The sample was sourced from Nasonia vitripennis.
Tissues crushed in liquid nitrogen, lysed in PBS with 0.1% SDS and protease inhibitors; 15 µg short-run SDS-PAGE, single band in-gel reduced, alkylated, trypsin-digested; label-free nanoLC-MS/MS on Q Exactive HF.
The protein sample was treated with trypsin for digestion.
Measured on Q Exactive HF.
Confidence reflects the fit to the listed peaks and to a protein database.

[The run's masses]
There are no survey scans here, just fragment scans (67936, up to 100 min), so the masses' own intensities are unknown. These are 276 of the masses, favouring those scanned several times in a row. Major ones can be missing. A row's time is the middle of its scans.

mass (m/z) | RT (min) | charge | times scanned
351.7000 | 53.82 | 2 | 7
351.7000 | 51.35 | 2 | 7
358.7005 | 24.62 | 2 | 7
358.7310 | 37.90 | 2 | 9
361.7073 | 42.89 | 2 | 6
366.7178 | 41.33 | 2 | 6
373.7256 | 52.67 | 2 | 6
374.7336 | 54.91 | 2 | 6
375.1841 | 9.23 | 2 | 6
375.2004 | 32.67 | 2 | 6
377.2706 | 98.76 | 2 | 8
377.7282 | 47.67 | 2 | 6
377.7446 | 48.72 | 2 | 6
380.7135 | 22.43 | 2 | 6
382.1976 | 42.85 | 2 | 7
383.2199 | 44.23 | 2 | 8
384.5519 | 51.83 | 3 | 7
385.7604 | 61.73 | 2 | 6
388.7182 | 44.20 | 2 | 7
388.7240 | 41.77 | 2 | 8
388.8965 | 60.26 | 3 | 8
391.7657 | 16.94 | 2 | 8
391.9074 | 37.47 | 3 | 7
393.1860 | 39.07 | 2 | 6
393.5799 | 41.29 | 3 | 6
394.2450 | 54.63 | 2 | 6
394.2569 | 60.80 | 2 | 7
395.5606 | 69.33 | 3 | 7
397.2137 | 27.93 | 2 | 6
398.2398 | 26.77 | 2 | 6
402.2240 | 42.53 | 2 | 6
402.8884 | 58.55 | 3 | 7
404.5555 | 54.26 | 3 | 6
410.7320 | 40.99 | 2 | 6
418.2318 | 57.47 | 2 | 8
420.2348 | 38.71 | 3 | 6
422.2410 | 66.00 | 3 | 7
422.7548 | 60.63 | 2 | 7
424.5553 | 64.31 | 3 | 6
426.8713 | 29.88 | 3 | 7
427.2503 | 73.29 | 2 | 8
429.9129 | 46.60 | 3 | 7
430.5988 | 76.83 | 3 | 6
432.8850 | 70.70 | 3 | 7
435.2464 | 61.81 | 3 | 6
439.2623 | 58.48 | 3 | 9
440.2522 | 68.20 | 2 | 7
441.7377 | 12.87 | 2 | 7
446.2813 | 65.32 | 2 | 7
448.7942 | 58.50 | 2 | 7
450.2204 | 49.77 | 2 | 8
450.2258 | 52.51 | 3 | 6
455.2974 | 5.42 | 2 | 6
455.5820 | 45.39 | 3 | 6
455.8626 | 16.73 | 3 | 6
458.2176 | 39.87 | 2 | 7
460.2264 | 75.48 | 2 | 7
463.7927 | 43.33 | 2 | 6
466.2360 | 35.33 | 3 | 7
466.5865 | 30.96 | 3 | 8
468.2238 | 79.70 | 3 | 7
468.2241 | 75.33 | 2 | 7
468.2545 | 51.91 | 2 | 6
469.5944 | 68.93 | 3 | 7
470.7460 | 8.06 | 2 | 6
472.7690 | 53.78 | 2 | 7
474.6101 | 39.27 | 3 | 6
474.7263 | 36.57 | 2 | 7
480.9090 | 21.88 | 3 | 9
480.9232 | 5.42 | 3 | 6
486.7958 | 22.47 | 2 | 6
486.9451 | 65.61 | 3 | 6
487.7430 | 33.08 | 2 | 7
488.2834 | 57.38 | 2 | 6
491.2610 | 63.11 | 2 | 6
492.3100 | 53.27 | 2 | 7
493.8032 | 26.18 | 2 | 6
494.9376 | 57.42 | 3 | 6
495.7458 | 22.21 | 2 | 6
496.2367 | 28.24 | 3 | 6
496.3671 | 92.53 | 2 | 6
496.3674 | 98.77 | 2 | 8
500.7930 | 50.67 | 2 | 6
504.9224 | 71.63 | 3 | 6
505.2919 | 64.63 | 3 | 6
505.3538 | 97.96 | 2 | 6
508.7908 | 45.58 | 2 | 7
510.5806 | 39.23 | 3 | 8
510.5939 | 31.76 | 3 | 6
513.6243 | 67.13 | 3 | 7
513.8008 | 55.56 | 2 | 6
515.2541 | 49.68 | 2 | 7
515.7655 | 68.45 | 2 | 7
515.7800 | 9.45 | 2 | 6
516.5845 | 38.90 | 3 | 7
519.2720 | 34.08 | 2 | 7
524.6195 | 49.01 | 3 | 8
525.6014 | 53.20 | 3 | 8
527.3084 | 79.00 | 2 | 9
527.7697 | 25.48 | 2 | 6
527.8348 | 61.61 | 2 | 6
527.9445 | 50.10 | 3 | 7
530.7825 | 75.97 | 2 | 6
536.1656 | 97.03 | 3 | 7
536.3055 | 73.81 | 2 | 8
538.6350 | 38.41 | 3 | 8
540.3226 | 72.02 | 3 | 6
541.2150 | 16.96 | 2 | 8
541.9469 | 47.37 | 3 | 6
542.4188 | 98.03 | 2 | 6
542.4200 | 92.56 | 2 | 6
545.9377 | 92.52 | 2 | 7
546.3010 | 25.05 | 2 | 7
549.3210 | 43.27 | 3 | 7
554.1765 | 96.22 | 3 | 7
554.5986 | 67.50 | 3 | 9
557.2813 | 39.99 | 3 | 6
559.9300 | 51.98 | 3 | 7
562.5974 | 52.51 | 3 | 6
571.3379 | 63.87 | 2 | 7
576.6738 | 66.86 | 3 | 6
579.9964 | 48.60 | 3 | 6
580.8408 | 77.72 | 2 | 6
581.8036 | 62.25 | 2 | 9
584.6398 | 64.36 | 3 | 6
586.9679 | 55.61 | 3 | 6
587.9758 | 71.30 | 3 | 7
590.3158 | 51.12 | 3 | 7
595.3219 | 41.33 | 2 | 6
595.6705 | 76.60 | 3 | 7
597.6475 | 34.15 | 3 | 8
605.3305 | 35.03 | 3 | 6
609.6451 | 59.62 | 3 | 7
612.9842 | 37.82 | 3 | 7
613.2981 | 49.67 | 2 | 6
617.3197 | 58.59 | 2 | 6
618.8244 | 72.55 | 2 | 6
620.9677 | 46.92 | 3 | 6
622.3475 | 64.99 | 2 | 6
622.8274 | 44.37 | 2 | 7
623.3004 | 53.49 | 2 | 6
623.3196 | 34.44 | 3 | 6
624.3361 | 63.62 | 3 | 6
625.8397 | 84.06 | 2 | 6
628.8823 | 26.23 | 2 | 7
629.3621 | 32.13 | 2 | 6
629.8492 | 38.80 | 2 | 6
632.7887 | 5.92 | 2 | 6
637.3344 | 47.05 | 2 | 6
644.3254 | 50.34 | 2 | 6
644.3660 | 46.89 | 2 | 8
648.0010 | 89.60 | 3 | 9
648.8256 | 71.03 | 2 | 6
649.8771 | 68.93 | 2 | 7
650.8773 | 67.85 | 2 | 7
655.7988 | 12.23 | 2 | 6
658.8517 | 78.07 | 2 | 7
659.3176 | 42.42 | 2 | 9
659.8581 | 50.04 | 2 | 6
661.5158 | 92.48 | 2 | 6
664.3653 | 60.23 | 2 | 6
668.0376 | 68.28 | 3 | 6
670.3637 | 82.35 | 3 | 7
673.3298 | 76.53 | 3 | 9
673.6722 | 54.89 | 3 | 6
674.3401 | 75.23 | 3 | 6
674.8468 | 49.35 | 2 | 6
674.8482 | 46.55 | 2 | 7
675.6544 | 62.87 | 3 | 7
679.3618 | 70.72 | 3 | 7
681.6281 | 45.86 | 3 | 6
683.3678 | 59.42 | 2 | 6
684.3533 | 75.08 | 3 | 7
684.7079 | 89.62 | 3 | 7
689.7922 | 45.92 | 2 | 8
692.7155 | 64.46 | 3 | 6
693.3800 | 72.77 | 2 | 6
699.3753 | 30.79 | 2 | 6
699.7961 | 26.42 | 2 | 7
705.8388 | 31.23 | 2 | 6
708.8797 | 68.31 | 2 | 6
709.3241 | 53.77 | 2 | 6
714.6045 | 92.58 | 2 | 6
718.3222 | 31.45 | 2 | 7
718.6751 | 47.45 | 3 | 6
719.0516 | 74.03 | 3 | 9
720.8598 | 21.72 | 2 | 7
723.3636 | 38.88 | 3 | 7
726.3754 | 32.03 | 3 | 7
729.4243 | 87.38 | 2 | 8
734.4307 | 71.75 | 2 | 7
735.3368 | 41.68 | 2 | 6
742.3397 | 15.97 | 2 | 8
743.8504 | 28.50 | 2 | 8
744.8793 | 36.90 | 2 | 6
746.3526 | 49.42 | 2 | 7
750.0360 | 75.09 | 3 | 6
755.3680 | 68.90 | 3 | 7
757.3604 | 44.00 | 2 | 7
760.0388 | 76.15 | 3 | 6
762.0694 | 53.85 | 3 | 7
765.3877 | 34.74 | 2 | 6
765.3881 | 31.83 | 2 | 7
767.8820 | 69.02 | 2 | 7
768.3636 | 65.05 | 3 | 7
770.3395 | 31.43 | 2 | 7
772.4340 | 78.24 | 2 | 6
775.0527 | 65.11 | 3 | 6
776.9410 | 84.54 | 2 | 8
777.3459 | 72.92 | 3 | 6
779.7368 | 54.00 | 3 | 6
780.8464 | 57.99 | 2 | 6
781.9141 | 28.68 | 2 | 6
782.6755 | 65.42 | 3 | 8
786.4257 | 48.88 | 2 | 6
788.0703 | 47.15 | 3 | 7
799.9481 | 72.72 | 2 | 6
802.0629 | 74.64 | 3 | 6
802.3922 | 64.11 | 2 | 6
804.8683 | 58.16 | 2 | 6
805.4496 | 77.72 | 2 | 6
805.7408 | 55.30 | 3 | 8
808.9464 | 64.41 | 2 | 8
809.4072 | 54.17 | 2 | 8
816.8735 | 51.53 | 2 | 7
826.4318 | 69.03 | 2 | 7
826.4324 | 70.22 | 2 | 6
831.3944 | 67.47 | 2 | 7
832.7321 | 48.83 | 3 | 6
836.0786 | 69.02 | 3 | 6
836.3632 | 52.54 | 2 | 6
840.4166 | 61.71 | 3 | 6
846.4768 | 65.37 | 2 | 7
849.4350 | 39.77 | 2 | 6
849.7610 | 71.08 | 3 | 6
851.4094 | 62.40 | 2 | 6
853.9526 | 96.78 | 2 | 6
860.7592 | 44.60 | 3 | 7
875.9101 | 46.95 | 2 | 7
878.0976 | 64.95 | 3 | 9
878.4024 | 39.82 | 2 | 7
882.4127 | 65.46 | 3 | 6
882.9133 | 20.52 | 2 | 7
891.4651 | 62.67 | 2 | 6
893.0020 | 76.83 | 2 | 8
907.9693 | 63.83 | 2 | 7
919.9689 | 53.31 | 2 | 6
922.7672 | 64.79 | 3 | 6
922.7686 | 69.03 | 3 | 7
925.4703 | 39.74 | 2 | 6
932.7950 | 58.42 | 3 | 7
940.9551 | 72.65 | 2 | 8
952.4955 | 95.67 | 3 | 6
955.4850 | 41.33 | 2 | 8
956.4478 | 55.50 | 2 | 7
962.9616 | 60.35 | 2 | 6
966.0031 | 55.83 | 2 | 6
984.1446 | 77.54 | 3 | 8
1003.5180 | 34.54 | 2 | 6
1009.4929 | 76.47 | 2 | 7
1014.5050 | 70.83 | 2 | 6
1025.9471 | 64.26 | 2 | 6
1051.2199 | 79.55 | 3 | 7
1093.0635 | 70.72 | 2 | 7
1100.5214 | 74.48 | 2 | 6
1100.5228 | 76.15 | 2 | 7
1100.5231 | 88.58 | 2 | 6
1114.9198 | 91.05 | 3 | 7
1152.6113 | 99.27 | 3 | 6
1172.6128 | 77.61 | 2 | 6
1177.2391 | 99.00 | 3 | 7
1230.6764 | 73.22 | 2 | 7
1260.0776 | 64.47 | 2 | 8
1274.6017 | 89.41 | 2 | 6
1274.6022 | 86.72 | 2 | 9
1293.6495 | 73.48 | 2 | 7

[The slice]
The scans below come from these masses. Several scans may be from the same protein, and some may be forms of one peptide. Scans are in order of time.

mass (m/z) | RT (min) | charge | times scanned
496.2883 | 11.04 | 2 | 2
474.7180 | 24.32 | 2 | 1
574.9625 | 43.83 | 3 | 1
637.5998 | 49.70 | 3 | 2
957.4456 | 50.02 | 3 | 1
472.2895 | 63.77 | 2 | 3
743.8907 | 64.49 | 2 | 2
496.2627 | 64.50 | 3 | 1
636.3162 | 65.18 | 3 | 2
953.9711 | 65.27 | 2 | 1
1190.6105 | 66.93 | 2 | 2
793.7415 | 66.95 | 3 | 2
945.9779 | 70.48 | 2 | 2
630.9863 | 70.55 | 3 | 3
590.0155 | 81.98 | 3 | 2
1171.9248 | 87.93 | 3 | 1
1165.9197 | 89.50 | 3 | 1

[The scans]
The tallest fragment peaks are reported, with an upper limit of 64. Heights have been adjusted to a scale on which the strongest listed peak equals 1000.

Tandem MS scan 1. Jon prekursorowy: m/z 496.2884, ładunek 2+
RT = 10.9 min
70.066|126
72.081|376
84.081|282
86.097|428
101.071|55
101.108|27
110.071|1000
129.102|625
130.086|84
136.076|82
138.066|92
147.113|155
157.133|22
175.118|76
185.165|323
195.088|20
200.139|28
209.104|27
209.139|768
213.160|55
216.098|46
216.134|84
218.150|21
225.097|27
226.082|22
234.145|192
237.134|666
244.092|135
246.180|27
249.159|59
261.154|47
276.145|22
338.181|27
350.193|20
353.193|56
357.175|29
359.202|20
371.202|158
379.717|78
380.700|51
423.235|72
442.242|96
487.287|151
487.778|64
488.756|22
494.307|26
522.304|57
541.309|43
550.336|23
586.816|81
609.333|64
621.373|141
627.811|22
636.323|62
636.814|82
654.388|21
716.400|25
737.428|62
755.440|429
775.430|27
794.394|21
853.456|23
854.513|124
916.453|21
Marked peaks: 72.081 = immonium V, 84.081 = immonium K-NH3, 86.097 = immonium L/I, 101.108 = immonium K, 110.071 = immonium H, 129.102 = y1-H2O, 130.086 = y1-NH3, 147.113 = y1, 185.165 = LV-CO internal, 209.104 = AH internal, 209.139 = a2, 213.160 = LV internal, 216.134 = y2-H2O, 225.097 = HS internal, 234.145 = y2, 237.134 = b2, 338.181 = b3, 353.193 = y3-H2O, 371.202 = y3, 379.717 = b7++, 423.235 = b8++, 442.242 = y4, 487.287 = precursor-H2O++, 487.778 = precursor-NH3++, 541.309 = y5, 550.336 = b5, 621.373 = b6, 654.388 = y6, 737.428 = y7-H2O, 755.440 = y7, 854.513 = y8
Shortlist: {"HVTLVAHSK": 0.99}
From: Pyruvate dehydrogenase E1 component subunit beta (A0A7M7G6J2)

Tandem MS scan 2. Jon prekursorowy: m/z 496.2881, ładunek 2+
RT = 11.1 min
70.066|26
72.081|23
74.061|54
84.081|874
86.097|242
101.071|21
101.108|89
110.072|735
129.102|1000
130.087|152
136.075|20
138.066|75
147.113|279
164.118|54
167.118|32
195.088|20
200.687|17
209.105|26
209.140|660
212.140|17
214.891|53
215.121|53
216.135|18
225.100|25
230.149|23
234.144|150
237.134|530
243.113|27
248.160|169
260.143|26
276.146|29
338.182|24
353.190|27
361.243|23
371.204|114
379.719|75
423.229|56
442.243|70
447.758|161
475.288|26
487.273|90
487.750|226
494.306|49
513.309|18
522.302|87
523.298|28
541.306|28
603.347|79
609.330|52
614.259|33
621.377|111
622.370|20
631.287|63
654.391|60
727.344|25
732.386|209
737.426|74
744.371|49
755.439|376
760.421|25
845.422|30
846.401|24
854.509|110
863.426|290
The same precursor as scan 1 and at about the same time. Recurring here: scan 1's y1, y2, y3, y4, y5, y6, y7 and y8.
Marked peaks: 72.081 = immonium V, 74.061 = immonium T, 84.081 = immonium K-NH3, 86.097 = immonium L/I, 101.108 = immonium K, 110.072 = immonium H, 129.102 = y1-H2O, 130.087 = y1-NH3, 147.113 = y1, 209.105 = AH internal, 209.140 = a2, 216.135 = y2-H2O, 225.100 = HS internal, 234.144 = y2, 237.134 = b2, 338.182 = b3, 353.190 = y3-H2O, 371.204 = y3, 379.719 = b7++, 442.243 = y4, 523.298 = y5-H2O, 541.306 = y5, 621.377 = b6, 654.391 = y6, 737.426 = y7-H2O, 755.439 = y7, 854.509 = y8
Shortlist: {"HVTLVAHSK": 0.99}
From: Pyruvate dehydrogenase E1 component subunit beta (A0A7M7G6J2)
Likely co-fragmented peptide: KMEQNLTK, 2+, precursor 496.27. Ions: 248.160 = y2, 260.143 = b2, 361.243 = y3, 475.288 = y4, 603.347 = y5, 631.287 = b5, 732.386 = y6, 744.371 = b6, 845.422 = b7, 863.426 = y7

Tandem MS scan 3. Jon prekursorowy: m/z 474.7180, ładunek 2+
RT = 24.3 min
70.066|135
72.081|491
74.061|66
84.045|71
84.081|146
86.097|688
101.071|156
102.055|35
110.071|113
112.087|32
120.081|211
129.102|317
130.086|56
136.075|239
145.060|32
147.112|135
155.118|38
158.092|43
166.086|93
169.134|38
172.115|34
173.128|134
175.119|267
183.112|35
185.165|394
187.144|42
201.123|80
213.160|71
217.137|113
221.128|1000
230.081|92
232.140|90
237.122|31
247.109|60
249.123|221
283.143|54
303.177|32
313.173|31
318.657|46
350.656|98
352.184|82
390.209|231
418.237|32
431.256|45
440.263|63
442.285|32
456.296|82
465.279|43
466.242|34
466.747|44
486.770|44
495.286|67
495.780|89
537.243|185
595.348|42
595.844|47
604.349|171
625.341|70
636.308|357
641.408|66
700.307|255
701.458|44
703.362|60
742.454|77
Marked peaks: 74.061 = a1, 112.087 = immonium R-NH3, 120.081 = immonium F, 136.075 = immonium Y, 158.092 = y1-NH3, 175.119 = y1, 221.128 = a2, 232.140 = y2, 249.123 = b2, 303.177 = y3, 318.657 = y6-CH4SO++, 350.656 = y6++, 390.209 = y4, 537.243 = y5, 636.308 = y6-CH4SO, 700.307 = y6
Shortlist: {"TFYM(+15.99)SAGR": 0.99}
From: Pyruvate dehydrogenase E1 component subunit beta (A0A7M7G6J2)

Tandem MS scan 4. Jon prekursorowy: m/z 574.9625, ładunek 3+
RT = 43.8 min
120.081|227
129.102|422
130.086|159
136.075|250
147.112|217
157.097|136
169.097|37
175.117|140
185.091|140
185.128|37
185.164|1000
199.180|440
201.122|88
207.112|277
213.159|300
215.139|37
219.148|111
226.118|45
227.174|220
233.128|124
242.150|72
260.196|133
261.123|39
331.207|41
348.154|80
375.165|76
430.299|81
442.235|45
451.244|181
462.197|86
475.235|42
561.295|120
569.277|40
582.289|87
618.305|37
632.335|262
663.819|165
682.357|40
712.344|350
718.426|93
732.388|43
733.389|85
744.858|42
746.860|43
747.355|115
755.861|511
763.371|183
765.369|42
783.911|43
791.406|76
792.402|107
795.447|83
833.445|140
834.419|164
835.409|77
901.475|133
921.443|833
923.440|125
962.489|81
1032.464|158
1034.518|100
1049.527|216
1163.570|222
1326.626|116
Marked peaks: 129.102 = y1-H2O, 130.086 = y1-NH3, 136.075 = immonium Y, 147.112 = y1, 157.097 = SP-CO internal, 185.091 = SP internal, 185.164 = a2, 201.122 = IS internal, 213.159 = b2, 233.128 = PY-CO internal, 260.196 = y2, 261.123 = PY internal, 348.154 = SPY internal, 375.165 = PYN internal, 430.299 = y4, 462.197 = SPYN internal, 475.235 = y12+++, 582.289 = y10++, 663.819 = y11++, 712.344 = y12++, 718.426 = y6, 746.860 = y13-H2O++, 755.861 = y13++, 833.445 = y7, 962.489 = y8, 1049.527 = y9, 1163.570 = y10, 1326.626 = y11
Shortlist: {"VISPYNSEDC(+57.02)KGLLK": 0.99}
From: Pyruvate dehydrogenase E1 component subunit beta (A0A7M7G6J2)
Likely co-fragmented peptide: ILSAMATEGVR, 2+, precursor 574.31. Ions: 175.117 = y1, 227.174 = b2, 331.207 = y3, 561.295 = y5, 632.335 = y6, 763.371 = y7, 921.443 = y9

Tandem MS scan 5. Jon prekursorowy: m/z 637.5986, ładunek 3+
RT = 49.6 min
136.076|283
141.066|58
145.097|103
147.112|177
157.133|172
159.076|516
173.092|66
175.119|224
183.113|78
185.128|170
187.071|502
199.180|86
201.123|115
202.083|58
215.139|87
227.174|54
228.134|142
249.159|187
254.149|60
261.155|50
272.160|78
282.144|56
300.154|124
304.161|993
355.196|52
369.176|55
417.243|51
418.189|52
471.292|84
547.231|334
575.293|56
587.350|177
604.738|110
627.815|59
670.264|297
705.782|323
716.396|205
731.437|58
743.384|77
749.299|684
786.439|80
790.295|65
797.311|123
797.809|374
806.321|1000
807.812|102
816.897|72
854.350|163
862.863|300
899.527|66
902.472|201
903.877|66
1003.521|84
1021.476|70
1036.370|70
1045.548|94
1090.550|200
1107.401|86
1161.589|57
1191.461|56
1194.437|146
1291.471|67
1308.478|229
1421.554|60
Marked peaks: 157.133 = AL-CO internal, 159.076 = a2, 175.119 = y1, 185.128 = AL internal, 187.071 = b2, 202.083 = NS internal, 228.134 = LN internal, 272.160 = a3, 282.144 = b3-H2O, 300.154 = b3, 304.161 = y2, 418.189 = y6++, 547.231 = y8++, 575.293 = y4, 670.264 = y10++, 705.782 = y11++, 749.299 = y12++, 797.311 = y13-H2O++, 797.809 = y13-NH3++, 806.321 = y13++, 854.350 = y14-NH3++, 862.863 = y14++, 1191.461 = y9-NH3
Shortlist: {"DALNSAMDEEMERDER": 0.99}
From: Pyruvate dehydrogenase E1 component subunit beta (A0A7M7G6J2)

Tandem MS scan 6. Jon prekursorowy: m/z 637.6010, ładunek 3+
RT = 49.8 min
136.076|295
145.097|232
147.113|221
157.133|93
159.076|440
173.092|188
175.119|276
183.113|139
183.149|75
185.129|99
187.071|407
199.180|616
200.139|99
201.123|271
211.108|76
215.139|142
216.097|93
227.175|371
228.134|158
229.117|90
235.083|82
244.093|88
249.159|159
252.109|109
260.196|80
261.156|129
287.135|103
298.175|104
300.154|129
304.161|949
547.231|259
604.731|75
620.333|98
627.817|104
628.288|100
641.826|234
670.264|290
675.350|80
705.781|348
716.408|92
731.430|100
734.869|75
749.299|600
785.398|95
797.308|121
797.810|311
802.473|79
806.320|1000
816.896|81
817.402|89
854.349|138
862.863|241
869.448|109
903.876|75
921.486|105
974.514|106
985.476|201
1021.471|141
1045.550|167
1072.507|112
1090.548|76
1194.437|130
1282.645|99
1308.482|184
The same precursor as scan 5 and at about the same time. Shared peaks include that scan's y1, y2, y8++, y10++, y11++, y12++, y13++ and y14++.
Marked peaks: 157.133 = AL-CO internal, 159.076 = a2, 175.119 = y1, 185.129 = AL internal, 187.071 = b2, 200.139 = LN-CO internal, 228.134 = LN internal, 287.135 = y2-NH3, 300.154 = b3, 304.161 = y2, 547.231 = y8++, 670.264 = y10++, 705.781 = y11++, 749.299 = y12++, 797.308 = y13-H2O++, 797.810 = y13-NH3++, 806.320 = y13++, 854.349 = y14-NH3++, 862.863 = y14++
Shortlist: {"DALNSAMDEEMERDER": 0.99}
From: Pyruvate dehydrogenase E1 component subunit beta (A0A7M7G6J2)

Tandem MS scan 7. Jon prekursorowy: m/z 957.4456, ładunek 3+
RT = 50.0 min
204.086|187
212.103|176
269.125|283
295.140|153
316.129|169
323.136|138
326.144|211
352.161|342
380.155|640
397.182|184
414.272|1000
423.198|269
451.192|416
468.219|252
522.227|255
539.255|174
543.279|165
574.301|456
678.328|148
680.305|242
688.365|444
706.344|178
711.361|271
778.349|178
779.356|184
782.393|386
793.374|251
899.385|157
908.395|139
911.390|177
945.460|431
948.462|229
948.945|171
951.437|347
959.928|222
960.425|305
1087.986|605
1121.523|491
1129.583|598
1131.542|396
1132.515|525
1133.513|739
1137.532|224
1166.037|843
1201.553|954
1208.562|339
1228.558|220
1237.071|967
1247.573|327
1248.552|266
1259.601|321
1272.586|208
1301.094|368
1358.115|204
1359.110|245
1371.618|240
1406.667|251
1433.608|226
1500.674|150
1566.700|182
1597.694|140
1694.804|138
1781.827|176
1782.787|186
Marked peaks: 212.103 = PN internal, 269.125 = b3, 326.144 = b4, 380.155 = b5-NH3, 397.182 = b5, 414.272 = y4, 451.192 = b6-NH3, 468.219 = b6, 522.227 = b7-NH3, 539.255 = b7, 574.301 = y5, 678.328 = b9-NH3, 711.361 = y6, 782.393 = y7, 945.460 = y8, 951.437 = precursor-NH3+++, 959.928 = y16++, 960.425 = y16++ isotope, 1087.986 = y19++, 1131.542 = y9, 1137.532 = y20++, 1166.037 = y21++, 1201.553 = y22++, 1228.558 = y23-NH3++, 1237.071 = y23++, 1259.601 = y11, 1272.586 = y24++, 1301.094 = y25++, 1358.115 = y26++, 1406.667 = y12, 1566.700 = y13
Shortlist: {"GPNGAAAGVGAQHSQC(+57.02)FGAWYAHC(+57.02)PGLK at M+1": 0.99}
From: Pyruvate dehydrogenase E1 component subunit beta (A0A7M7G6J2)

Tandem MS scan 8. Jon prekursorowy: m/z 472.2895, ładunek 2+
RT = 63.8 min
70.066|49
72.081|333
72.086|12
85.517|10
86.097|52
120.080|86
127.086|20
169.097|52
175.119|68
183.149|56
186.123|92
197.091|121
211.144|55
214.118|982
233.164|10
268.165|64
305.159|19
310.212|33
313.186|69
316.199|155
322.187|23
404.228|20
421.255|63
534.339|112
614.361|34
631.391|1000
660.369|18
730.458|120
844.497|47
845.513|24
Marked peaks: 70.066 = immonium P, 72.081 = immonium V, 86.097 = immonium L/I, 120.080 = immonium F, 175.119 = y1, 183.149 = PI-CO internal, 186.123 = a2, 197.091 = b2-NH3, 211.144 = PI internal, 214.118 = b2, 305.159 = y2-NH3, 310.212 = VPI internal, 313.186 = b3, 316.199 = y5++, 322.187 = y2, 404.228 = y3-NH3, 421.255 = y3, 534.339 = y4, 614.361 = y5-NH3, 631.391 = y5, 730.458 = y6, 844.497 = y7
Shortlist: {"VNVPIVFR": 0.99}
From: Pyruvate dehydrogenase E1 component subunit beta (A0A7M7G6J2)

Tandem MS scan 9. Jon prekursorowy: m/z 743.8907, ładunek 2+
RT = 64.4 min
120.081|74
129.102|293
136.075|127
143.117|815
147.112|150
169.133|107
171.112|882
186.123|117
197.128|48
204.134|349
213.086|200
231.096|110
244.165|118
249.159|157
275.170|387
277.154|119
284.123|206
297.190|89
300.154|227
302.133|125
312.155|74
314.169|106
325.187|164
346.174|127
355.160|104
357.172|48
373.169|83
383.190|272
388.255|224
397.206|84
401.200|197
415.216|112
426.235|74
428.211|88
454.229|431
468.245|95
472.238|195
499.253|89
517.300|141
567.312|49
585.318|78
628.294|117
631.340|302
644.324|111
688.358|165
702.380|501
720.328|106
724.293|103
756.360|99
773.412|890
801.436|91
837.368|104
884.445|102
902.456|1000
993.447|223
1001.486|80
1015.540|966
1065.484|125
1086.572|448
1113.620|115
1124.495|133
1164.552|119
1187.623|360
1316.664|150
Marked peaks: 129.102 = y1-H2O, 143.117 = a2, 147.112 = y1, 171.112 = b2, 186.123 = y2-H2O, 204.134 = y2, 213.086 = ET-H2O internal, 231.096 = ET internal, 275.170 = y3, 284.123 = ETA-H2O internal, 300.154 = b3, 302.133 = ETA internal, 314.169 = ALE internal, 383.190 = b4-H2O, 388.255 = y4, 401.200 = b4, 415.216 = ETAL internal, 428.211 = ANEL internal, 454.229 = b5-H2O, 472.238 = b5, 517.300 = y5, 567.312 = b6-H2O, 585.318 = b6, 631.340 = y6, 702.380 = y7, 773.412 = y8, 884.445 = y9-H2O, 902.456 = y9, 1015.540 = y10, 1086.572 = y11, 1187.623 = y12, 1316.664 = y13
Shortlist: {"AVETALEAANELAGK": 0.99}
From: Pyruvate dehydrogenase E1 component subunit beta (A0A7M7G6J2)

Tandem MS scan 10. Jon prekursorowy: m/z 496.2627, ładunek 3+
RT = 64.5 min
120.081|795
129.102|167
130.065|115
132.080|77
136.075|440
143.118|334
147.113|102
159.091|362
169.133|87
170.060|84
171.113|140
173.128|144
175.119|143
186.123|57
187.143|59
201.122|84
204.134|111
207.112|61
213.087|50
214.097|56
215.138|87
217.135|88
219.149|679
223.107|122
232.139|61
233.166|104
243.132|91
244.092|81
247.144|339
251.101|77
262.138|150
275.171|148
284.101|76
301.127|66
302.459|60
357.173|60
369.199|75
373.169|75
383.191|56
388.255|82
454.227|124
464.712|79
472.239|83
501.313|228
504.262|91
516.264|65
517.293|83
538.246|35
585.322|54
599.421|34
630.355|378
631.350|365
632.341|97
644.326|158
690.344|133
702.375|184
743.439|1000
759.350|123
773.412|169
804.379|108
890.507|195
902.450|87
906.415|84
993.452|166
The same neutral mass as scan 9, at another charge and at about the same time. Shared peaks include scan 9's y1, y2, y3, y4, y5, y7, y8 and y9.
Marked peaks: 129.102 = y1-H2O, 143.118 = a2, 147.113 = y1, 171.113 = b2, 186.123 = y2-H2O, 204.134 = y2, 275.171 = y3, 383.191 = b4-H2O, 388.255 = y4, 454.227 = b5-H2O, 472.239 = b5, 517.293 = y5, 585.322 = b6, 702.375 = y7, 773.412 = y8, 902.450 = y9
Shortlist: {"AVETALEAANELAGK": 0.99}
From: Pyruvate dehydrogenase E1 component subunit beta (A0A7M7G6J2)
Likely co-fragmented peptide: YSIMSFDGAFHGR, 3+, precursor 496.56. Ions: 175.119 = y1, 232.139 = y2, 251.101 = b2, 369.199 = y3, 516.264 = y4, 644.326 = y6, 759.350 = y7, 906.415 = y8, 993.452 = y9

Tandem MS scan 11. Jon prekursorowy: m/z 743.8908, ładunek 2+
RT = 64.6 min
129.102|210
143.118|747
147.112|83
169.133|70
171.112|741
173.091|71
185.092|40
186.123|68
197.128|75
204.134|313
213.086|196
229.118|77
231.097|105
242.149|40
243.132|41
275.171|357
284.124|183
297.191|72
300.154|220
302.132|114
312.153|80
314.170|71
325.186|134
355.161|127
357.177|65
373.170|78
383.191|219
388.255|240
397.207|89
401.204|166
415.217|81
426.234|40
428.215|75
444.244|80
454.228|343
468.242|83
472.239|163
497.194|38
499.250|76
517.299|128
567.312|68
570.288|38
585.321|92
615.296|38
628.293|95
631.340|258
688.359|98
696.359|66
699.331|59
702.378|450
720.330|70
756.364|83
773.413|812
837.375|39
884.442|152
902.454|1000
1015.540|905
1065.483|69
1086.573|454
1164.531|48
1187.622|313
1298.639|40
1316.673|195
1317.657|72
The same precursor as scan 9 and at about the same time. Recurring here: that scan's y6, y7, y8, y9, y10, y11, y12 and y13.
Marked peaks: 129.102 = y1-H2O, 143.118 = a2, 147.112 = y1, 171.112 = b2, 173.091 = TA internal, 186.123 = y2-H2O, 204.134 = y2, 213.086 = ET-H2O internal, 229.118 = VE internal, 231.097 = ET internal, 242.149 = LAG internal, 243.132 = LE internal, 275.171 = y3, 284.124 = ETA-H2O internal, 300.154 = b3, 302.132 = ETA internal, 314.170 = ALE internal, 357.177 = NEL internal, 383.191 = b4-H2O, 388.255 = y4, 401.204 = b4, 415.217 = ETAL internal, 428.215 = ANEL internal, 444.244 = a5, 454.228 = b5-H2O, 472.239 = b5, 517.299 = y5, 567.312 = b6-H2O, 585.321 = b6, 631.340 = y6, 696.359 = b7-H2O, 702.378 = y7, 773.413 = y8, 884.442 = y9-H2O, 902.454 = y9, 1015.540 = y10, 1086.573 = y11, 1187.622 = y12, 1316.673 = y13
Shortlist: {"AVETALEAANELAGK": 0.99}
From: Pyruvate dehydrogenase E1 component subunit beta (A0A7M7G6J2)

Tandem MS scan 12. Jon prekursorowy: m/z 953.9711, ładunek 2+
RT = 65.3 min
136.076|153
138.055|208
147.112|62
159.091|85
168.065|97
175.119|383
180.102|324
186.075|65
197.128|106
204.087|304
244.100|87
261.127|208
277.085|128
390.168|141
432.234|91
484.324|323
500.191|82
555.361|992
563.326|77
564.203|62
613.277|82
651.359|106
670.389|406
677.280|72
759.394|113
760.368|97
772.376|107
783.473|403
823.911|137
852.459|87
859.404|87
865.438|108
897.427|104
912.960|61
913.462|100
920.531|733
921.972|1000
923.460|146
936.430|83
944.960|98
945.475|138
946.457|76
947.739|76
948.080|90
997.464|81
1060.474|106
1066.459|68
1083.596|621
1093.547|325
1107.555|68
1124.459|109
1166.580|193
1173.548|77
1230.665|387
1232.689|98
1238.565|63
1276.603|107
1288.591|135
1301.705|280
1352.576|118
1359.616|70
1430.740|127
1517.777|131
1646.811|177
Marked peaks: 136.076 = immonium Y, 175.119 = y1, 197.128 = b2-CH4SO, 261.127 = b2, 277.085 = M(+15.99)E internal, 390.168 = b3, 484.324 = y4, 555.361 = y5, 651.359 = y11++, 670.389 = y6, 677.280 = b6, 759.394 = y13++, 783.473 = y7, 823.911 = y14++, 897.427 = y15++, 920.531 = y8, 921.972 = precursor-CH4SO++, 944.960 = precursor-H2O++, 1060.474 = b9-CH4SO, 1083.596 = y9, 1124.459 = b9, 1230.665 = y10, 1288.591 = b11-CH4SO, 1301.705 = y11, 1352.576 = b11, 1359.616 = b12-CH4SO, 1430.740 = y12, 1517.777 = y13, 1646.811 = y14
Shortlist: {"IM(+15.99)ESEAFYHLDAPVIR": 0.99}
From: Pyruvate dehydrogenase E1 component subunit beta (A0A7M7G6J2)

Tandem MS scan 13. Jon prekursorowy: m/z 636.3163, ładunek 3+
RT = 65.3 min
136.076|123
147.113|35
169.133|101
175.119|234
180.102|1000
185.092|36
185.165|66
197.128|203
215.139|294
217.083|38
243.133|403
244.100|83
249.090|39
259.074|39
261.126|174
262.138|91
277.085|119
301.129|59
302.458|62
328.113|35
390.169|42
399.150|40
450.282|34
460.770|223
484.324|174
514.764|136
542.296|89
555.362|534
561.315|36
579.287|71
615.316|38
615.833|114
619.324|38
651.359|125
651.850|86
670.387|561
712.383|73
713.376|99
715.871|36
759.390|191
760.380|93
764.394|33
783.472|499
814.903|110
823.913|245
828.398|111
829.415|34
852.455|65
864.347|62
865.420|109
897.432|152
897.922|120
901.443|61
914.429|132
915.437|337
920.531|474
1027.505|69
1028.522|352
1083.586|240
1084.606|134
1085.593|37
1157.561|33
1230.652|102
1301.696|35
Same neutral mass as scan 12, at another charge and at about the same time. Recurring here: scan 12's y8, y9, y10, y11, y11++, y13++, y14++ and y15++.
Marked peaks: 136.076 = immonium Y, 175.119 = y1, 197.128 = b2-CH4SO, 217.083 = ES internal, 249.090 = M(+15.99)E-CO internal, 259.074 = M(+15.99)E-H2O internal, 261.126 = b2, 277.085 = M(+15.99)E internal, 301.129 = YH internal, 390.169 = b3, 460.770 = y8++, 484.324 = y4, 542.296 = y9++, 555.362 = y5, 615.833 = y10++, 651.359 = y11++, 670.387 = y6, 715.871 = y12++, 759.390 = y13++, 783.472 = y7, 814.903 = y14-H2O++, 823.913 = y14++, 897.432 = y15++, 920.531 = y8, 1083.586 = y9, 1230.652 = y10, 1301.696 = y11
Shortlist: {"IM(+15.99)ESEAFYHLDAPVIR": 0.99}
From: Pyruvate dehydrogenase E1 component subunit beta (A0A7M7G6J2)

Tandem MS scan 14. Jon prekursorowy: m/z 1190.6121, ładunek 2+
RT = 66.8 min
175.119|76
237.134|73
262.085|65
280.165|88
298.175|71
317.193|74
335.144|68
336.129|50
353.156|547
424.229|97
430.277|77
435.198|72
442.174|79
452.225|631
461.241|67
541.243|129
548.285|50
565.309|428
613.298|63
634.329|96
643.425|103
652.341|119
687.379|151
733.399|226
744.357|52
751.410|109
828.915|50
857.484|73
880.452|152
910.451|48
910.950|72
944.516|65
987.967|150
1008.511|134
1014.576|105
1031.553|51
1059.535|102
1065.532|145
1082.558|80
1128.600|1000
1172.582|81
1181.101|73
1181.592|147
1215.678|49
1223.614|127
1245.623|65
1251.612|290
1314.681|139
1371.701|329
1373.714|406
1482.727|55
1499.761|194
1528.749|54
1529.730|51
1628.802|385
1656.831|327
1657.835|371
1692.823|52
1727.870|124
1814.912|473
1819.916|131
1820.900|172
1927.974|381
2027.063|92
Marked peaks: 175.119 = y1, 237.134 = HV internal, 317.193 = y3, 335.144 = b3-H2O, 336.129 = b3-NH3, 353.156 = b3, 424.229 = a4, 430.277 = y4, 435.198 = b4-NH3, 452.225 = b4, 548.285 = b5-NH3, 565.309 = b5, 634.329 = b6-H2O, 652.341 = b6, 687.379 = y7, 733.399 = b7-H2O, 751.410 = b7, 857.484 = y9, 880.452 = b8, 910.950 = b18++, 944.516 = y10, 1008.511 = b9, 1031.553 = y11, 1065.532 = b10, 1082.558 = y21++, 1128.600 = y12, 1181.101 = precursor-H2O++, 1181.592 = precursor-NH3++, 1223.614 = a11, 1251.612 = b11, 1314.681 = y13, 1371.701 = y14, 1482.727 = y15-NH3, 1499.761 = y15, 1628.802 = y16, 1692.823 = b16, 1727.870 = y17, 1814.912 = y18, 1820.900 = b18, 1927.974 = y19, 2027.063 = y20
Shortlist: {"TNHVISVEQGWPSSGIGAEIAAR at M+1": 0.99}
From: Pyruvate dehydrogenase E1 component subunit beta (A0A7M7G6J2)

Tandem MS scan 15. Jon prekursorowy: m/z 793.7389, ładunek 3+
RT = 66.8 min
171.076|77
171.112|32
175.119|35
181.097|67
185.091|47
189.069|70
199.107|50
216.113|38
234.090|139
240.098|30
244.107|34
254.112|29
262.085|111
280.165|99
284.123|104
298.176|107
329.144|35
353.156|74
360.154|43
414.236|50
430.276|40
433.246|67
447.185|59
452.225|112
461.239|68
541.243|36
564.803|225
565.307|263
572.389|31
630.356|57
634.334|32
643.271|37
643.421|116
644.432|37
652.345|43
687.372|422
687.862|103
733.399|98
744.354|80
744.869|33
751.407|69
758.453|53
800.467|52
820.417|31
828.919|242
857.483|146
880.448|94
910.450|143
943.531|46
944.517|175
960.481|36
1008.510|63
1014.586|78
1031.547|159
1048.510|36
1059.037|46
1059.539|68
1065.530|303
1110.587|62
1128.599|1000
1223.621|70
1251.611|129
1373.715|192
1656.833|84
Marked peaks: 171.112 = GI internal, 175.119 = y1, 185.091 = PS internal, 216.113 = GW-CO internal, 244.107 = GW internal, 280.165 = y5++, 329.144 = PSSG internal, 353.156 = b3, 430.276 = y4, 452.225 = b4, 564.803 = y12++, 565.307 = b5, 630.356 = y6, 634.334 = b6-H2O, 652.345 = b6, 687.372 = y7, 733.399 = b7-H2O, 751.407 = b7, 800.467 = y8, 857.483 = y9, 880.448 = b8, 944.517 = y10, 1008.510 = b9, 1031.547 = y11, 1048.510 = b10-NH3, 1065.530 = b10, 1110.587 = y12-H2O, 1128.599 = y12, 1223.621 = a11, 1251.611 = b11
Shortlist: {"TNHVISVEQGWPSSGIGAEIAAR": 0.99}
From: Pyruvate dehydrogenase E1 component subunit beta (A0A7M7G6J2)
Likely co-fragmented peptide: C(+57.02)TPTVYPADPFDANADAGVLRK, 3+, precursor 793.39. Ions: 262.085 = b2, 572.389 = y5, 643.421 = y6, 758.453 = y7, 943.531 = y9, 1373.715 = y13, 1656.833 = y16

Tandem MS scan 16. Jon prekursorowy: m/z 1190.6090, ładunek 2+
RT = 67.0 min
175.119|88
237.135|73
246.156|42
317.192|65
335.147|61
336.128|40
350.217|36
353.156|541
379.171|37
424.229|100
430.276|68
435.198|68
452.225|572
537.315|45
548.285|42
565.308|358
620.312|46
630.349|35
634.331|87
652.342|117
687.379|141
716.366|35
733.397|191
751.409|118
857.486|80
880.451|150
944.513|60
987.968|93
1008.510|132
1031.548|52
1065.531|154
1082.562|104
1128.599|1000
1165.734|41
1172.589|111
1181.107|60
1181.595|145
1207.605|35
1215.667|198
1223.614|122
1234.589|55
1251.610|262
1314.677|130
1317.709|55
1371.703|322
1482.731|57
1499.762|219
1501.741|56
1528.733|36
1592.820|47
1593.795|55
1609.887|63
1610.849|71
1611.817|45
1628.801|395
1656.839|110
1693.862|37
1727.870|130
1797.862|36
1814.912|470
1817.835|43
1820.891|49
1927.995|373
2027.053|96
Marked peaks: 175.119 = y1, 237.135 = HV internal, 246.156 = y2, 317.192 = y3, 335.147 = b3-H2O, 336.128 = b3-NH3, 350.217 = HVI internal, 353.156 = b3, 424.229 = a4, 430.276 = y4, 435.198 = b4-NH3, 452.225 = b4, 537.315 = a5, 548.285 = b5-NH3, 565.308 = b5, 634.331 = b6-H2O, 652.342 = b6, 687.379 = y7, 733.397 = b7-H2O, 751.409 = b7, 857.486 = y9, 880.451 = b8, 944.513 = y10, 1008.510 = b9, 1031.548 = y11, 1065.531 = b10, 1082.562 = y21++, 1128.599 = y12, 1181.107 = precursor-H2O++, 1181.595 = precursor-NH3++, 1223.614 = a11, 1234.589 = b11-NH3, 1251.610 = b11, 1314.677 = y13, 1371.703 = y14, 1482.731 = y15-NH3, 1499.762 = y15, 1628.801 = y16, 1727.870 = y17, 1797.862 = y18-NH3, 1814.912 = y18, 1820.891 = b18, 1927.995 = y19, 2027.053 = y20
Shortlist: {"TNHVISVEQGWPSSGIGAEIAAR at M+1": 0.99}
From: Pyruvate dehydrogenase E1 component subunit beta (A0A7M7G6J2)

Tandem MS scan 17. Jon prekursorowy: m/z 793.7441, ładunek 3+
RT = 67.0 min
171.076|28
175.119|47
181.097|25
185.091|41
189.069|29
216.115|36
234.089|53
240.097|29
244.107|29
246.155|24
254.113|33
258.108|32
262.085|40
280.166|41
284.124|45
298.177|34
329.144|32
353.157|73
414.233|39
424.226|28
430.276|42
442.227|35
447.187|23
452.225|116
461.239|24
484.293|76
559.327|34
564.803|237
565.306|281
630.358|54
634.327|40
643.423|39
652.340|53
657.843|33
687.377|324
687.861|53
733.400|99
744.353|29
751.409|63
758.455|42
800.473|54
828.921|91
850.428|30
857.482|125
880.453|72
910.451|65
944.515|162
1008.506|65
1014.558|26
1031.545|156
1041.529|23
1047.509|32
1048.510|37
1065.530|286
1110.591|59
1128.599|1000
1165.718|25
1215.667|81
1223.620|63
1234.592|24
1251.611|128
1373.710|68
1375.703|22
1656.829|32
Same precursor as scan 15 and at about the same time. The peaks in common include that scan's y5++, y6, y7, y9, y10, y11, y12 and y12++.
Marked peaks: 175.119 = y1, 185.091 = PS internal, 216.115 = GW-CO internal, 240.097 = EQ-H2O internal, 244.107 = GW internal, 246.155 = y2, 258.108 = EQ internal, 280.166 = y5++, 329.144 = PSSG internal, 353.157 = b3, 430.276 = y4, 442.227 = PSSGI internal, 452.225 = b4, 564.803 = y12++, 565.306 = b5, 630.358 = y6, 634.327 = b6-H2O, 652.340 = b6, 657.843 = y13++, 687.377 = y7, 733.400 = b7-H2O, 751.409 = b7, 857.482 = y9, 880.453 = b8, 944.515 = y10, 1008.506 = b9, 1031.545 = y11, 1048.510 = b10-NH3, 1065.530 = b10, 1110.591 = y12-H2O, 1128.599 = y12, 1223.620 = a11, 1234.592 = b11-NH3, 1251.611 = b11
Shortlist: {"TNHVISVEQGWPSSGIGAEIAAR": 0.90}
From: Pyruvate dehydrogenase E1 component subunit beta (A0A7M7G6J2)
Likely co-fragmented peptide: C(+57.02)TPTVYPADPFDANADAGVLRK, 3+, precursor 793.39. Ions: 262.085 = b2, 643.423 = y6, 758.455 = y7, 1373.710 = y13, 1656.829 = y16

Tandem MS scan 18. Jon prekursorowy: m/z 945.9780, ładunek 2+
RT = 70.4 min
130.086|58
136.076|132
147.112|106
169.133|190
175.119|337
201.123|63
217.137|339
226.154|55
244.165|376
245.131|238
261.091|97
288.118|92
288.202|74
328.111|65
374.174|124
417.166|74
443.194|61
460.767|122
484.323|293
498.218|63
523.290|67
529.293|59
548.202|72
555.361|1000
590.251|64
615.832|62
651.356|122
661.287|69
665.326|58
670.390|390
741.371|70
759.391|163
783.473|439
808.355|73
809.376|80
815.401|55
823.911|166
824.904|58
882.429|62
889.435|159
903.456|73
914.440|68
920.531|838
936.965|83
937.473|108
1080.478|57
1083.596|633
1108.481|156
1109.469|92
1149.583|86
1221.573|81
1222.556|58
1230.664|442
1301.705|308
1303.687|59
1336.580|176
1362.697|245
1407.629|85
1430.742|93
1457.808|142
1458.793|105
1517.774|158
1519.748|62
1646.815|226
Compared with scan 13, this peptide measures about 15.99 Da lighter. Shared peaks include scan 13's y8++, y9, y10, y10++, y11, y11++, y13++ and y14++. Moved by the same mass, divided by the ion's charge: that scan's b3 to 374.174, y15++ to 889.435.
Marked peaks: 136.076 = immonium Y, 175.119 = y1, 217.137 = a2, 245.131 = b2, 261.091 = ME internal, 288.118 = SEA internal, 288.202 = y2, 374.174 = b3, 443.194 = b4-H2O, 460.767 = y8++, 484.323 = y4, 555.361 = y5, 590.251 = b5, 615.832 = y10++, 651.356 = y11++, 661.287 = b6, 670.390 = y6, 759.391 = y13++, 783.473 = y7, 808.355 = b7, 815.401 = y14-NH3++, 823.911 = y14++, 889.435 = y15++, 920.531 = y8, 936.965 = precursor-H2O++, 937.473 = precursor-H2O++ isotope, 1080.478 = a9, 1083.596 = y9, 1108.481 = b9, 1221.573 = b10, 1230.664 = y10, 1301.705 = y11, 1336.580 = b11, 1407.629 = b12, 1430.742 = y12, 1517.774 = y13, 1646.815 = y14
Shortlist: {"IMESEAFYHLDAPVIR": 0.99}
From: Pyruvate dehydrogenase E1 component subunit beta (A0A7M7G6J2)

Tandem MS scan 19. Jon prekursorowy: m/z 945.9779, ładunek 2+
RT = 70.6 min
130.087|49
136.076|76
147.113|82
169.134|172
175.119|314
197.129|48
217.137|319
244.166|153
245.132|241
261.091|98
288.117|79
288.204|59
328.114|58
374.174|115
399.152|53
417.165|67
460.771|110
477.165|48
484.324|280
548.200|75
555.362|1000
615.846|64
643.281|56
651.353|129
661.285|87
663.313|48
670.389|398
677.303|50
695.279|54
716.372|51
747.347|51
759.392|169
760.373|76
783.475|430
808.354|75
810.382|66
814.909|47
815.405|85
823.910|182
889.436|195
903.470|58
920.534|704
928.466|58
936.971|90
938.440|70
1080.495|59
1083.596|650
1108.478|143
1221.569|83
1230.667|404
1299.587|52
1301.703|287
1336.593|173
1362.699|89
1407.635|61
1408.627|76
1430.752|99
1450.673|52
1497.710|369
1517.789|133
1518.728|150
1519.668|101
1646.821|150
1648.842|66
Same precursor as scan 18 and at about the same time. The peaks in common include scan 18's y11, y11++, y12, y13, y13++, y14, y14++ and y15++.
Marked peaks: 136.076 = immonium Y, 169.134 = PV-CO internal, 175.119 = y1, 197.129 = PV internal, 217.137 = a2, 245.132 = b2, 261.091 = ME internal, 288.117 = SEA internal, 288.204 = y2, 374.174 = b3, 417.165 = ESEA internal, 460.771 = y8++, 477.165 = MESE internal, 484.324 = y4, 555.362 = y5, 643.281 = b6-H2O, 651.353 = y11++, 661.285 = b6, 670.389 = y6, 759.392 = y13++, 783.475 = y7, 808.354 = b7, 814.909 = y14-H2O++, 815.405 = y14-NH3++, 823.910 = y14++, 889.436 = y15++, 920.534 = y8, 936.971 = precursor-H2O++, 1083.596 = y9, 1108.478 = b9, 1221.569 = b10, 1230.667 = y10, 1301.703 = y11, 1336.593 = b11, 1407.635 = b12, 1408.627 = b12 isotope, 1430.752 = y12, 1517.789 = y13, 1646.821 = y14
Shortlist: {"IMESEAFYHLDAPVIR": 0.99}
From: Pyruvate dehydrogenase E1 component subunit beta (A0A7M7G6J2)

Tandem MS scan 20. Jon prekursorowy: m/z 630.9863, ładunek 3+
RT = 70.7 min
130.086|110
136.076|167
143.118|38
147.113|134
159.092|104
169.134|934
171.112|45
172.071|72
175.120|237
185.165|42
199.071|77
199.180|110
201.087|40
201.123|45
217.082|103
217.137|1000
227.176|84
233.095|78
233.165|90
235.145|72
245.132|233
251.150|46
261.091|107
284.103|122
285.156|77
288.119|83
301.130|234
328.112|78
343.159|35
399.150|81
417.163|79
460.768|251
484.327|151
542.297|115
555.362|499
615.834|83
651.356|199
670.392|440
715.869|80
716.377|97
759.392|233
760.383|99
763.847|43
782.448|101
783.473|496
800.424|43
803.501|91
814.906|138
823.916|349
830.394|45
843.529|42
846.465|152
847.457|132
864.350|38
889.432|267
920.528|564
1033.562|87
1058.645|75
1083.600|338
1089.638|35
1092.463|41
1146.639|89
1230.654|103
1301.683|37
Same neutral mass as scan 19, at another charge and at about the same time. The peaks in common include that scan's y8++, y9, y10, y11, y11++, y13++, y14++ and y15++.
Marked peaks: 136.076 = immonium Y, 175.120 = y1, 199.071 = ES-H2O internal, 201.087 = EA internal, 217.082 = ES internal, 217.137 = a2, 233.095 = ME-CO internal, 245.132 = b2, 251.150 = HL internal, 261.091 = ME internal, 288.119 = SEA internal, 301.130 = YH internal, 417.163 = ESEA internal, 460.768 = y8++, 484.327 = y4, 542.297 = y9++, 555.362 = y5, 615.834 = y10++, 651.356 = y11++, 670.392 = y6, 715.869 = y12++, 716.377 = y12++ isotope, 759.392 = y13++, 783.473 = y7, 814.906 = y14-H2O++, 823.916 = y14++, 889.432 = y15++, 920.528 = y8, 1083.600 = y9, 1230.654 = y10, 1301.683 = y11
Shortlist: {"IMESEAFYHLDAPVIR": 0.99}
From: Pyruvate dehydrogenase E1 component subunit beta (A0A7M7G6J2)

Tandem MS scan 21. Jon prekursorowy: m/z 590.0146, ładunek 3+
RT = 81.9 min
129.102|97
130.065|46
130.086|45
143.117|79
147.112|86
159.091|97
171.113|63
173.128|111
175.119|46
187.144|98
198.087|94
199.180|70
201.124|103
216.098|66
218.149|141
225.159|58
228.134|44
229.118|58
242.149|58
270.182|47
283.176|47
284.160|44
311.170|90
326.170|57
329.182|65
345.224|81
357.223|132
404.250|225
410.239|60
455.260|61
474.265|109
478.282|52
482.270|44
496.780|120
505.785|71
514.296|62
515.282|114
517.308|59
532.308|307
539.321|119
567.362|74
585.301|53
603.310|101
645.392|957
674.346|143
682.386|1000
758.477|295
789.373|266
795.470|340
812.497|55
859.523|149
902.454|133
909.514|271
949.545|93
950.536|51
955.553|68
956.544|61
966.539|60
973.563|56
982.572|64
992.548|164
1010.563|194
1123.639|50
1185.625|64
Marked peaks: 129.102 = y1-H2O, 130.086 = y1-NH3, 143.117 = VA-CO internal, 147.112 = y1, 171.113 = VA internal, 173.128 = a2, 198.087 = NT-H2O internal, 201.124 = b2, 216.098 = NT internal, 218.149 = y2, 228.134 = IN internal, 229.118 = LD internal, 242.149 = IQ internal, 311.170 = INT-H2O internal, 326.170 = PLD internal, 329.182 = INT internal, 357.223 = b3, 404.250 = y4, 455.260 = b8++, 478.282 = y9-H2O++, 482.270 = RPLD internal, 496.780 = b9-H2O++, 505.785 = b9++, 514.296 = y5-H2O, 515.282 = y5-NH3, 532.308 = y5, 567.362 = b5, 645.392 = y6, 682.386 = b6, 758.477 = y7, 795.470 = b7, 859.523 = y8, 909.514 = b8, 955.553 = y9-H2O, 956.544 = y9-NH3, 973.563 = y9, 982.572 = a9, 992.548 = b9-H2O, 1010.563 = b9, 1123.639 = b10
Shortlist: {"SLRPLDINTIIQSVAK": 0.99}
From: Pyruvate dehydrogenase E1 component subunit beta (A0A7M7G6J2)

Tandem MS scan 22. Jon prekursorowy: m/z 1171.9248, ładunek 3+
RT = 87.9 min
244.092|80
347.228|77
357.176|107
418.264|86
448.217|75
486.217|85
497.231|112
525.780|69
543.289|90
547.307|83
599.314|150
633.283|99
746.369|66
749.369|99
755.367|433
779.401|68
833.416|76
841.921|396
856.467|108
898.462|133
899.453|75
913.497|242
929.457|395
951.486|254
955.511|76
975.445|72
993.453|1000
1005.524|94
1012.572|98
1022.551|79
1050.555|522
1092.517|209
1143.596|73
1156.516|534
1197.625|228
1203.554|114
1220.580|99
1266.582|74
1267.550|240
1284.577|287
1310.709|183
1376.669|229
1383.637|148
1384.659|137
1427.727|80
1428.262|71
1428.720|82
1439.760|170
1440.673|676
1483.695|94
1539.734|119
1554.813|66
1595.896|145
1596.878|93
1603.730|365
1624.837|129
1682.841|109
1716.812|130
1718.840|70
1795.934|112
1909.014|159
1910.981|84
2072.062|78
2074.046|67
Marked peaks: 244.092 = EN internal, 347.228 = y3, 357.176 = LEN internal, 418.264 = y4, 448.217 = YGVQ internal, 486.217 = LENE internal, 497.231 = y9++, 525.780 = b10++, 543.289 = b5, 547.307 = y5, 599.314 = b11++, 749.369 = y7, 755.367 = b7, 833.416 = b15-NH3++, 841.921 = b15++, 898.462 = b16++, 929.457 = y9-CH4SO, 951.486 = b9, 975.445 = y9-H2O, 993.453 = y9, 1050.555 = b10, 1092.517 = y19-H2O++, 1156.516 = y10, 1197.625 = b11, 1220.580 = y11-CH4SO, 1267.550 = y11-NH3, 1284.577 = y11, 1310.709 = b12, 1376.669 = y13-CH4SO, 1383.637 = y12, 1439.760 = b13, 1440.673 = y13, 1539.734 = y14-CH4SO, 1603.730 = y14, 1682.841 = b15, 1716.812 = y15, 1795.934 = b16, 1909.014 = b17, 2072.062 = b18
Shortlist: {"SAIRDPDPVVFLENELLYGVQYPM(+15.99)SDEALSK at M+2": 0.98}
From: Pyruvate dehydrogenase E1 component subunit beta (A0A7M7G6J2)

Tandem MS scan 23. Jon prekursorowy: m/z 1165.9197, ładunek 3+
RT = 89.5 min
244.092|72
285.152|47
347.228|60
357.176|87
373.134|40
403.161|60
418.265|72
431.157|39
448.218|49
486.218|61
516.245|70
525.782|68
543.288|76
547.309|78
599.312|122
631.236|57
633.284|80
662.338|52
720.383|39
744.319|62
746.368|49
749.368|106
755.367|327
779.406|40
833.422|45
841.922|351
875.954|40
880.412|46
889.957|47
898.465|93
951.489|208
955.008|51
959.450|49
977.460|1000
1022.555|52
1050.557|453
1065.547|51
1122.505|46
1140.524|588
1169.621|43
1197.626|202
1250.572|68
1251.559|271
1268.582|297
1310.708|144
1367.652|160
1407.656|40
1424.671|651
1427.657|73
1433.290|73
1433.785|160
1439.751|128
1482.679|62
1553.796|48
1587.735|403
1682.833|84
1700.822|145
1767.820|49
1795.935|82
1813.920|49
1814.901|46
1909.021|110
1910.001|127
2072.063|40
Marked peaks: 244.092 = EN internal, 347.228 = y3, 357.176 = LEN internal, 373.134 = ENE internal, 418.265 = y4, 431.157 = PMSD internal, 448.218 = YGVQ internal, 486.218 = LENE internal, 525.782 = b10++, 543.288 = b5, 547.309 = y5, 599.312 = b11++, 631.236 = PMSDEA internal, 662.338 = y6, 720.383 = b13++, 749.368 = y7, 755.367 = b7, 841.922 = b15++, 880.412 = y8, 889.957 = b16-NH3++, 898.465 = b16++, 951.489 = b9, 955.008 = b17++, 959.450 = y9-H2O, 977.460 = y9, 1050.557 = b10, 1122.505 = y10-H2O, 1140.524 = y10, 1197.626 = b11, 1250.572 = y11-H2O, 1251.559 = y11-NH3, 1268.582 = y11, 1310.708 = b12, 1367.652 = y12, 1407.656 = y13-NH3, 1424.671 = y13, 1439.751 = b13, 1553.796 = b14, 1587.735 = y14, 1682.833 = b15, 1700.822 = y15, 1795.935 = b16, 1909.021 = b17, 2072.063 = b18
Shortlist: {"SAIRDPDPVVFLENELLYGVQYPMSDEALSK": 0.99}
From: Pyruvate dehydrogenase E1 component subunit beta (A0A7M7G6J2)

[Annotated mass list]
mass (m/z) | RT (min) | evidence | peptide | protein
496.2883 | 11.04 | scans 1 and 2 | HVTLVAHSK | Pyruvate dehydrogenase E1 component subunit beta (A0A7M7G6J2)
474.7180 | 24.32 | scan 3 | TFYM(+15.99)SAGR | Pyruvate dehydrogenase E1 component subunit beta (A0A7M7G6J2)
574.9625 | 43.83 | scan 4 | VISPYNSEDC(+57.02)KGLLK | Pyruvate dehydrogenase E1 component subunit beta (A0A7M7G6J2)
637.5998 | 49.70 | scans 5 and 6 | DALNSAMDEEMERDER | Pyruvate dehydrogenase E1 component subunit beta (A0A7M7G6J2)
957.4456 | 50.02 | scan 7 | GPNGAAAGVGAQHSQC(+57.02)FGAWYAHC(+57.02)PGLK at M+1 | Pyruvate dehydrogenase E1 component subunit beta (A0A7M7G6J2)
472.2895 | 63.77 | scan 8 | VNVPIVFR | Pyruvate dehydrogenase E1 component subunit beta (A0A7M7G6J2)
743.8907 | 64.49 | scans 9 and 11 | AVETALEAANELAGK | Pyruvate dehydrogenase E1 component subunit beta (A0A7M7G6J2)
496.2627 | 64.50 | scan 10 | AVETALEAANELAGK | Pyruvate dehydrogenase E1 component subunit beta (A0A7M7G6J2)
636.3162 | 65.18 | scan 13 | IM(+15.99)ESEAFYHLDAPVIR | Pyruvate dehydrogenase E1 component subunit beta (A0A7M7G6J2)
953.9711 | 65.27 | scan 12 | IM(+15.99)ESEAFYHLDAPVIR | Pyruvate dehydrogenase E1 component subunit beta (A0A7M7G6J2)
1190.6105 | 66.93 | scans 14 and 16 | TNHVISVEQGWPSSGIGAEIAAR at M+1 | Pyruvate dehydrogenase E1 component subunit beta (A0A7M7G6J2)
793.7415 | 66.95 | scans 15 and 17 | TNHVISVEQGWPSSGIGAEIAAR | Pyruvate dehydrogenase E1 component subunit beta (A0A7M7G6J2)
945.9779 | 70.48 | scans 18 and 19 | IMESEAFYHLDAPVIR | Pyruvate dehydrogenase E1 component subunit beta (A0A7M7G6J2)
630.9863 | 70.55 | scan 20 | IMESEAFYHLDAPVIR | Pyruvate dehydrogenase E1 component subunit beta (A0A7M7G6J2)
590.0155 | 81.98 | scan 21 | SLRPLDINTIIQSVAK | Pyruvate dehydrogenase E1 component subunit beta (A0A7M7G6J2)
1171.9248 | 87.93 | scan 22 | SAIRDPDPVVFLENELLYGVQYPM(+15.99)SDEALSK at M+2 | Pyruvate dehydrogenase E1 component subunit beta (A0A7M7G6J2)
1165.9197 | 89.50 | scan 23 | SAIRDPDPVVFLENELLYGVQYPMSDEALSK | Pyruvate dehydrogenase E1 component subunit beta (A0A7M7G6J2)

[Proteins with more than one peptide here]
- Scans 1, 2, 3, 4, 5, 6, 7, 8, 9, 10, 11, 12, 13, 14, 15, 16, 17, 18, 19, 20, 21, 22 and 23: 11 peptides of Pyruvate dehydrogenase E1 component subunit beta (A0A7M7G6J2). These scans cover residues 29-44, 122-211, 228-251 and 262-316 of its 353 residues.